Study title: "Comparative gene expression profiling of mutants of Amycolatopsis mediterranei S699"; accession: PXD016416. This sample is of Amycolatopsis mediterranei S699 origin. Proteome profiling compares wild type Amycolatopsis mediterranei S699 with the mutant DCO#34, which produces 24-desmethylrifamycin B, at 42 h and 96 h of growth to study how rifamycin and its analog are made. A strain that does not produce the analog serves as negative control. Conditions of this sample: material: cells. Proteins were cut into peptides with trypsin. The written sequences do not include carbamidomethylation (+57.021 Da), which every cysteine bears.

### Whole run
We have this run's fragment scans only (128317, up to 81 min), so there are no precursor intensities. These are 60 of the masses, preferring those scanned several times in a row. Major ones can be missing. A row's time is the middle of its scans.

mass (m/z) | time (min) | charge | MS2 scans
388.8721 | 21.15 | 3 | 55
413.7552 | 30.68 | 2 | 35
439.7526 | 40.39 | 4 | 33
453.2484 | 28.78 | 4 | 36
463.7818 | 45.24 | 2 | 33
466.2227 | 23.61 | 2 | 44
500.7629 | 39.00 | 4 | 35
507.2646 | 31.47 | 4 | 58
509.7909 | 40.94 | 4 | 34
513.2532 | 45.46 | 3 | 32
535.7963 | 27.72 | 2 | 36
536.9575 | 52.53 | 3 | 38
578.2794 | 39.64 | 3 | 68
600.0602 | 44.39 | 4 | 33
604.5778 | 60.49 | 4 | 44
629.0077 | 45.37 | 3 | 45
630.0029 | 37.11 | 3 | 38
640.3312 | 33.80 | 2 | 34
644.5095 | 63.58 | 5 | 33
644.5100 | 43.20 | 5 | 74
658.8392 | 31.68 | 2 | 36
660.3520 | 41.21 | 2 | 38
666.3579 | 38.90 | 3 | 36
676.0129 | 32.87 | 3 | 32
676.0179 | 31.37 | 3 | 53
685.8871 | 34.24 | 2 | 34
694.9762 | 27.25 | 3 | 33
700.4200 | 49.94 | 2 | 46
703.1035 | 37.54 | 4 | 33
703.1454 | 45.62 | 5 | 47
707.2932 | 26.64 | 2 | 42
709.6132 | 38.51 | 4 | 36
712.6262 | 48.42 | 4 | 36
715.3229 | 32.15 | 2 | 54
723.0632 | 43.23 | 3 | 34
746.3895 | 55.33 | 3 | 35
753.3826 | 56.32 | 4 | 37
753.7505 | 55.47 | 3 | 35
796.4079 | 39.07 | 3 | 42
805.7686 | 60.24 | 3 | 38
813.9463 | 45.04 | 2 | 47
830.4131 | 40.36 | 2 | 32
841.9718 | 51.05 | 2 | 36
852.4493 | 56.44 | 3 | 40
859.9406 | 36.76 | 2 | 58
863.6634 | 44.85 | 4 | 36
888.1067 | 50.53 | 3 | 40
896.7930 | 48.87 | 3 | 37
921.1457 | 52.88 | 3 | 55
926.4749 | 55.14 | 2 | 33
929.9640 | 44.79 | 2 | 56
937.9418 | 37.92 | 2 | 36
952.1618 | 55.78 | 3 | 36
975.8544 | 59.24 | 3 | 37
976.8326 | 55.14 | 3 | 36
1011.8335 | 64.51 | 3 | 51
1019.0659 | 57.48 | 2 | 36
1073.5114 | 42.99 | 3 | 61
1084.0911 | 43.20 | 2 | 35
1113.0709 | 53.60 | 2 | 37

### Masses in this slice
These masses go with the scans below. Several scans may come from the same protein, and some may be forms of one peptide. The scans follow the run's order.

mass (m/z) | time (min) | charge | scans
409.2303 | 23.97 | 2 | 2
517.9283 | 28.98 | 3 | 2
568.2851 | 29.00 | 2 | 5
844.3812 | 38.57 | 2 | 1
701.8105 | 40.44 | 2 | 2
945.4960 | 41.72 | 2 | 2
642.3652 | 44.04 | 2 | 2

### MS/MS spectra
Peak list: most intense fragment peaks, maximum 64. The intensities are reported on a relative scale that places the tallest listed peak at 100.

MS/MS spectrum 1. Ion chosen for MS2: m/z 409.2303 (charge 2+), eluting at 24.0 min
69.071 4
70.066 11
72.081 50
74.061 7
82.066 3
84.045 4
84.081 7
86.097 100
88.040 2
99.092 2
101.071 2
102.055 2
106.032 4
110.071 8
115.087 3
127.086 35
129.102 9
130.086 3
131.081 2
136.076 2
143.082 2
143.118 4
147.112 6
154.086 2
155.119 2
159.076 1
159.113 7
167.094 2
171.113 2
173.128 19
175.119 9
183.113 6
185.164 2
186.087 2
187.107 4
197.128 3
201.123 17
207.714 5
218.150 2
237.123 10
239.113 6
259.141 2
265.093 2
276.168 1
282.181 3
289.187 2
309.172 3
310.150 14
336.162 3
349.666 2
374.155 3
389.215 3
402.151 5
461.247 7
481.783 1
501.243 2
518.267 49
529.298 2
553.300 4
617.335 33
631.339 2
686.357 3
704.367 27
Possible peptides:
1) ISVGGQTR, firm, 99%
Interpreted peaks: 72.081 = immonium V | 74.061 = immonium T | 84.045 = immonium Q-NH3 | 86.097 = immonium L/I | 101.071 = immonium Q | 159.113 = internal-SV-CO | 173.128 = a2 | 175.119 = y1 | 183.113 = b2-H2O | 186.087 = internal-GQ | 187.107 = internal-SV | 201.123 = b2 | 259.141 = y2-NH3 | 276.168 = y2 | 282.181 = b3-H2O | 309.172 = y6^2+ | 461.247 = y4 | 501.243 = y5-NH3 | 518.267 = y5 | 617.335 = y6 | 686.357 = y7-H2O | 704.367 = y7

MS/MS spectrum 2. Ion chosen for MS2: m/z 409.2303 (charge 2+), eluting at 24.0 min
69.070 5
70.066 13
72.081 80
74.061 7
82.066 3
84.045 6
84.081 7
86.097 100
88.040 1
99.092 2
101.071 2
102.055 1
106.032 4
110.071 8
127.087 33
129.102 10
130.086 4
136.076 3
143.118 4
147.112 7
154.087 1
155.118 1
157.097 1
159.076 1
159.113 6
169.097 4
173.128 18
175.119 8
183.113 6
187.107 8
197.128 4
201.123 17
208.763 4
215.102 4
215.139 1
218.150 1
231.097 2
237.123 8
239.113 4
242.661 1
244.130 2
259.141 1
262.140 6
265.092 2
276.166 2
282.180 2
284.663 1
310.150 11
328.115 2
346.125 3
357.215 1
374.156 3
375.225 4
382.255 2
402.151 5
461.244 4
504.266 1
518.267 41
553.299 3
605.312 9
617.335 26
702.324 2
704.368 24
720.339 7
Same precursor as scan 1 and at about the same time. Shared peaks include scan 1's b2, y1, y2, y4, y5, y6 and y7.
Possible peptides:
1) ISVGGQTR, firm, 99%
Interpreted peaks: 72.081 = immonium V | 74.061 = immonium T | 84.045 = immonium Q-NH3 | 86.097 = immonium L/I | 101.071 = immonium Q | 129.102 = internal-VG-CO | 157.097 = internal-VG | 159.113 = internal-SV-CO | 169.097 = internal-SV-H2O | 173.128 = a2 | 175.119 = y1 | 183.113 = b2-H2O | 187.107 = internal-SV | 201.123 = b2 | 244.130 = internal-SVG | 259.141 = y2-NH3 | 276.166 = y2 | 282.180 = b3-H2O | 357.215 = b4 | 461.244 = y4 | 518.267 = y5 | 617.335 = y6 | 704.368 = y7
Probable co-eluting peptide: VDTEIDK [z=2] - 147.112 = y1 | 215.102 = b2 | 262.140 = y2 | 375.225 = y3 | 504.266 = y4 | 605.312 = y5 | 720.339 = y6

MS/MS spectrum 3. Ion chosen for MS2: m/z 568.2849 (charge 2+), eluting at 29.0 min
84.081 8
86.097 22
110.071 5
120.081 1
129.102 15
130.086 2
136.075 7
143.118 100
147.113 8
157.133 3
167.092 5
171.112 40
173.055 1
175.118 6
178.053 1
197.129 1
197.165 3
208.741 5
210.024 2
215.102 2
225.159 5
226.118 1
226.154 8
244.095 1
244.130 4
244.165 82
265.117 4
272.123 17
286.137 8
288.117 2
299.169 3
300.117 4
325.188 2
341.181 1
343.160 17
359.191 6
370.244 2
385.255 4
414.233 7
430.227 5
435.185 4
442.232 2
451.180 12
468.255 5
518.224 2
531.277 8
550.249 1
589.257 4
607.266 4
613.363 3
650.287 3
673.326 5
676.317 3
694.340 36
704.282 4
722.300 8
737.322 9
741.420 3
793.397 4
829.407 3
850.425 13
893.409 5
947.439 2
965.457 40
Possible peptides:
1) AVDGVYTADPK, firm, 99%
Interpreted peaks: 84.081 = immonium K-NH3 | 129.102 = y1-H2O | 130.086 = y1-NH3 | 136.075 = immonium Y | 143.118 = a2 | 147.113 = y1 | 171.112 = b2 | 173.055 = internal-DG | 215.102 = internal-VD | 226.154 = y2-H2O | 244.165 = y2 | 265.117 = internal-YT | 272.123 = internal-VDG | 286.137 = b3 | 288.117 = internal-TAD | 341.181 = y3-H2O | 343.160 = b4 | 359.191 = y3 | 414.233 = a5 | 430.227 = y4 | 435.185 = internal-DGVY | 442.232 = b5 | 451.180 = internal-YTAD | 531.277 = y5 | 694.340 = y6 | 793.397 = y7 | 850.425 = y8 | 947.439 = y9-H2O | 965.457 = y9

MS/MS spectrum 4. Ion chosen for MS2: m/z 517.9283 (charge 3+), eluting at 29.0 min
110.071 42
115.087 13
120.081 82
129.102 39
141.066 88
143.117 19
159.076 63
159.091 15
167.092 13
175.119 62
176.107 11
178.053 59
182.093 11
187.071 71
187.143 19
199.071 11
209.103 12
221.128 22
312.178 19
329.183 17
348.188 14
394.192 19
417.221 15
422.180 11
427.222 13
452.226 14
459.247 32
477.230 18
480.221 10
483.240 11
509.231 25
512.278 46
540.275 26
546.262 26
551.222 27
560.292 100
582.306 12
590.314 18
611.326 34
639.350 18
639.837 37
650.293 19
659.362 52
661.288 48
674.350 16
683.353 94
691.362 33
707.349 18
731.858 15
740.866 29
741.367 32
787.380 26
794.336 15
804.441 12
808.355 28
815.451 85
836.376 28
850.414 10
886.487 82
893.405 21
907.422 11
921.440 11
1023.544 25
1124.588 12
Possible peptides:
1) ADSGPTHAGVVTFHR, firm, 99%
Interpreted peaks: 110.071 = immonium H | 120.081 = immonium F | 159.076 = a2 | 175.119 = y1 | 187.071 = b2 | 209.103 = internal-HA | 312.178 = y2 | 459.247 = y3 | 512.278 = y9^2+ | 560.292 = y4 | 611.326 = y11^2+ | 639.837 = y12^2+ | 659.362 = y5 | 674.350 = y13-H2O^2+ | 683.353 = y13^2+ | 731.858 = y14-H2O^2+ | 740.866 = y14^2+ | 741.367 = y14^2+ 13C | 794.336 = b9 | 815.451 = y7 | 886.487 = y8 | 893.405 = b10 | 1023.544 = y9 | 1124.588 = y10
Probable co-eluting peptide: ETITLESGGK [z=2] - 348.188 = y4 | 477.230 = y5 | 590.314 = y6 | 691.362 = y7 | 804.441 = y8

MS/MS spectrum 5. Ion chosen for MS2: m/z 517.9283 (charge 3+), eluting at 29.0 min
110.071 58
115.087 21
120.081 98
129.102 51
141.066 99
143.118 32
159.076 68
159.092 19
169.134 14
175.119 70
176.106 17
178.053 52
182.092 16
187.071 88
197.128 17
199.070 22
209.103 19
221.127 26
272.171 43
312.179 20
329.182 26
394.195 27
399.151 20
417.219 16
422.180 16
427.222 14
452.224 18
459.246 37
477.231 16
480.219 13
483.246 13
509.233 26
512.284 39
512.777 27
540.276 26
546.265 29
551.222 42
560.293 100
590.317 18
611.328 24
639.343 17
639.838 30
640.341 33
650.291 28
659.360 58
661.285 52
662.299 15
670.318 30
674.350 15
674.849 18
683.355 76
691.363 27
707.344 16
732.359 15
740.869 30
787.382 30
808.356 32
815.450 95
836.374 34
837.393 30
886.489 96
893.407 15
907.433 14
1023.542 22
The same precursor as scan 4 and at about the same time. The peaks in common include scan 4's y7, y8, y9, y9^2+, y11^2+, y12^2+, y13^2+ and y14^2+.
Possible peptides:
1) ADSGPTHAGVVTFHR, firm, 99%
Interpreted peaks: 110.071 = immonium H | 120.081 = immonium F | 159.076 = a2 | 175.119 = y1 | 187.071 = b2 | 209.103 = internal-HA | 312.179 = y2 | 459.246 = y3 | 512.284 = y9^2+ | 560.293 = y4 | 611.328 = y11^2+ | 639.838 = y12^2+ | 640.341 = y12^2+ 13C | 659.360 = y5 | 674.350 = y13-H2O^2+ | 674.849 = y13-NH3^2+ | 683.355 = y13^2+ | 732.359 = y14-NH3^2+ | 740.869 = y14^2+ | 815.450 = y7 | 886.489 = y8 | 893.407 = b10 | 1023.542 = y9

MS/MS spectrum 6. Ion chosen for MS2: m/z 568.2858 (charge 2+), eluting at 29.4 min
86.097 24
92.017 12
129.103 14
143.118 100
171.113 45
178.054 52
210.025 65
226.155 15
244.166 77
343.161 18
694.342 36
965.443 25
The same precursor as scan 3 and at about the same time. Shared peaks include scan 3's b2, b4, y2 and y6.
Possible peptides:
1) AVDGVYTADPK, good, 90%
Interpreted peaks: 129.103 = y1-H2O | 143.118 = a2 | 171.113 = b2 | 226.155 = y2-H2O | 244.166 = y2 | 343.161 = b4 | 694.342 = y6

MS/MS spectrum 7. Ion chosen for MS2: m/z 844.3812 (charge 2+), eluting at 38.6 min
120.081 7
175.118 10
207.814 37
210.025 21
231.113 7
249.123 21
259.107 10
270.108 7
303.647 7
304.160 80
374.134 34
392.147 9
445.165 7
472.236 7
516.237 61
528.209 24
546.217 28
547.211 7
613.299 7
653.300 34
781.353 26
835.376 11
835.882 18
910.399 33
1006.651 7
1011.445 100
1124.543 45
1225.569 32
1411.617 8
Possible peptides:
1) EFDATITEQHPDER, firm, 99%
Interpreted peaks: 120.081 = immonium F | 175.118 = y1 | 249.123 = a2 | 259.107 = b2-H2O | 304.160 = y2 | 374.134 = b3-H2O | 392.147 = b3 | 445.165 = b4-H2O | 472.236 = internal-ITEQ | 516.237 = y4 | 546.217 = b5-H2O | 613.299 = y10^2+ | 653.300 = y5 | 781.353 = y6 | 835.376 = precursor-H2O^2+ | 835.882 = precursor-NH3^2+ | 910.399 = y7 | 1011.445 = y8 | 1124.543 = y9 | 1225.569 = y10

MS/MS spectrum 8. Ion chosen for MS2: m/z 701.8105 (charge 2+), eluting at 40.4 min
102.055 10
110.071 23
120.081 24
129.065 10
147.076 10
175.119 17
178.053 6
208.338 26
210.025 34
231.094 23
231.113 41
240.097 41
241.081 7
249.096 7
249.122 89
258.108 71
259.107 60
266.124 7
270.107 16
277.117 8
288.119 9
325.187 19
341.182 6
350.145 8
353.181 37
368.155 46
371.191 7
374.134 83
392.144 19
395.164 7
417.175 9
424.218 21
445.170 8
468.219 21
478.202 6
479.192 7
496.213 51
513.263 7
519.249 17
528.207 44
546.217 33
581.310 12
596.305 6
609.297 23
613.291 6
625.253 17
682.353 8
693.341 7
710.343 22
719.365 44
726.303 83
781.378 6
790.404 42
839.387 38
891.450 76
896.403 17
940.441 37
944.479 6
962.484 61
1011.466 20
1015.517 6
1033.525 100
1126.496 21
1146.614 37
Compared with scan 7, the neutral mass is about 285.14 Da lighter. The peaks in common include that scan's b3. Moved by the same mass: that scan's y4 to 231.094 (y2 here), y5 to 368.155 (y3 here), y6 to 496.213 (y4 here), y7 to 625.253 (y5 here), y8 to 726.303 (y6 here).
Possible peptides:
1) EFDATITEQHPD, firm, 99%
Interpreted peaks: 102.055 = a1 | 110.071 = immonium H | 120.081 = immonium F | 231.094 = y2 | 240.097 = internal-EQ-H2O | 249.122 = a2 | 258.108 = internal-EQ | 259.107 = b2-H2O | 266.124 = internal-QH | 270.107 = internal-DAT-H2O | 277.117 = b2 | 288.119 = internal-DAT | 350.145 = y3-H2O | 368.155 = y3 | 374.134 = b3-H2O | 392.144 = b3 | 395.164 = internal-EQH | 445.170 = b4-H2O | 478.202 = y4-H2O | 479.192 = y4-NH3 | 496.213 = y4 | 546.217 = b5-H2O | 625.253 = y5 | 726.303 = y6 | 839.387 = y7 | 940.441 = y8 | 1011.466 = y9 | 1126.496 = y10

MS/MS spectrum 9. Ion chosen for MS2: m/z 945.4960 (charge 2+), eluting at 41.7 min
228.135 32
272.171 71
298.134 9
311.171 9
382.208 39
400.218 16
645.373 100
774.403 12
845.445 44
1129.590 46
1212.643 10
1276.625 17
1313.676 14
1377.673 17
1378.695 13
Possible peptides:
1) VQTAITM[Oxidation]GQVAEPYIPR, firm, 99%
Interpreted peaks: 228.135 = b2 | 272.171 = y2 | 311.171 = b3-H2O | 382.208 = b4-H2O | 400.218 = b4 | 645.373 = y5 | 774.403 = y6 | 845.445 = y7 | 1129.590 = y10 | 1276.625 = y11 | 1313.676 = y12-CH4SO | 1377.673 = y12

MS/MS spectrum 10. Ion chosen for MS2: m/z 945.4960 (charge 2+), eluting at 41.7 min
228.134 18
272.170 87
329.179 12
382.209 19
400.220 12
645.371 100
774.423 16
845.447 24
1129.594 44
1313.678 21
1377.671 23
The same precursor as scan 9 and at about the same time. Recurring here: scan 9's b2, b4, y2, y5, y7, y10 and y12.
Possible peptides:
1) VQTAITM[Oxidation]GQVAEPYIPR, firm, 99%
Interpreted peaks: 228.134 = b2 | 272.170 = y2 | 329.179 = b3 | 382.209 = b4-H2O | 400.220 = b4 | 645.371 = y5 | 774.423 = y6 | 845.447 = y7 | 1129.594 = y10 | 1313.678 = y12-CH4SO | 1377.671 = y12

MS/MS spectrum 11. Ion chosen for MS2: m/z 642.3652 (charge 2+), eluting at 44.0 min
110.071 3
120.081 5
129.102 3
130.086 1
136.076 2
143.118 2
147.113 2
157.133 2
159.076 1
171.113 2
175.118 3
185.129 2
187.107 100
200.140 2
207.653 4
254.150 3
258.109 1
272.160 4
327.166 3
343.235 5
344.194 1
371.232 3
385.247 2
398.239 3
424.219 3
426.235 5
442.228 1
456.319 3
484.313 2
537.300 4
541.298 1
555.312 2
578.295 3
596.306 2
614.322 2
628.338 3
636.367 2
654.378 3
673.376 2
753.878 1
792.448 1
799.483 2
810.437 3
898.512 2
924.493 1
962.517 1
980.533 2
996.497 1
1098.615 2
Possible peptides:
1) IGTLVSTPTAGVPA, good, 90%
Interpreted peaks: 143.118 = a2 | 159.076 = internal-GT | 171.113 = b2 | 187.107 = y2 | 254.150 = b3-H2O | 272.160 = b3 | 327.166 = internal-PTAG | 371.232 = internal-GTLV | 385.247 = b4 | 426.235 = internal-PTAGV | 456.319 = a5 | 484.313 = b5 | 654.378 = b7-H2O | 980.533 = b11-H2O

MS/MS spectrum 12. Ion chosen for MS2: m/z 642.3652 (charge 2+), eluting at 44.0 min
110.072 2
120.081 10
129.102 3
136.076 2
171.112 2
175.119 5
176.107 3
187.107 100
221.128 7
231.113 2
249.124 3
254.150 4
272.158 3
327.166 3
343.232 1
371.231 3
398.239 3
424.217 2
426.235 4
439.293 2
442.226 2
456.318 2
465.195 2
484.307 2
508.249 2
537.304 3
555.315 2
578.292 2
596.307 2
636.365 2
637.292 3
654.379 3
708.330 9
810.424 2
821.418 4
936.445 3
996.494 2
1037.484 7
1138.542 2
Same precursor as scan 11 and at about the same time. The peaks in common include that scan's b2, b3, b5 and y2.
Possible peptides:
1) IGTLVSTPTAGVPA, good, 90%
Interpreted peaks: 171.112 = b2 | 187.107 = y2 | 254.150 = b3-H2O | 272.158 = b3 | 327.166 = internal-PTAG | 371.231 = internal-GTLV | 426.235 = internal-PTAGV | 456.318 = a5 | 484.307 = b5 | 654.379 = b7-H2O
Probable co-eluting peptide: FTTDIAEFADR [z=2] - 175.119 = y1 | 249.124 = b2 | 465.195 = b4 | 508.249 = y4 | 637.292 = y5 | 708.330 = y6 | 821.418 = y7 | 936.445 = y8 | 1037.484 = y9 | 1138.542 = y10

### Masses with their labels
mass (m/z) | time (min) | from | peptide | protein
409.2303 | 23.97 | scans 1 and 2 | ISVGGQTR | Coenzyme Q-binding protein COQ10 START domain-containing protein (A0A9R0NW12)
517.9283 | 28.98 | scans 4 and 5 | ADSGPTHAGVVTFHR | Coenzyme Q-binding protein COQ10 START domain-containing protein (A0A9R0NW12)
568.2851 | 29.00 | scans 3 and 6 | AVDGVYTADPK | pyrH
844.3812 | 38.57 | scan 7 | EFDATITEQHPDER | Coenzyme Q-binding protein COQ10 START domain-containing protein (A0A9R0NW12)
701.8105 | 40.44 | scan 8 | EFDATITEQHPD | Coenzyme Q-binding protein COQ10 START domain-containing protein (A0A9R0NW12)
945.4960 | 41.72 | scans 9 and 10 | VQTAITM[Oxidation]GQVAEPYIPR | pyrH
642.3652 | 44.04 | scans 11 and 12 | IGTLVSTPTAGVPA | pyrH

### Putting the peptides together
- Scans 1, 2, 4, 5, 7 and 8: 4 peptides of Coenzyme Q-binding protein COQ10 START domain-containing protein (RAM_15865, A0A9R0NW12). These scans cover residues 49-70 and 75-89 of its 154 residues.
- Scans 3, 6, 9, 10, 11 and 12: 3 peptides of Uridylate kinase (pyrH, A0A9R0U7B0). These scans cover residues 103-119, 165-175 and 234-247 of its 247 residues.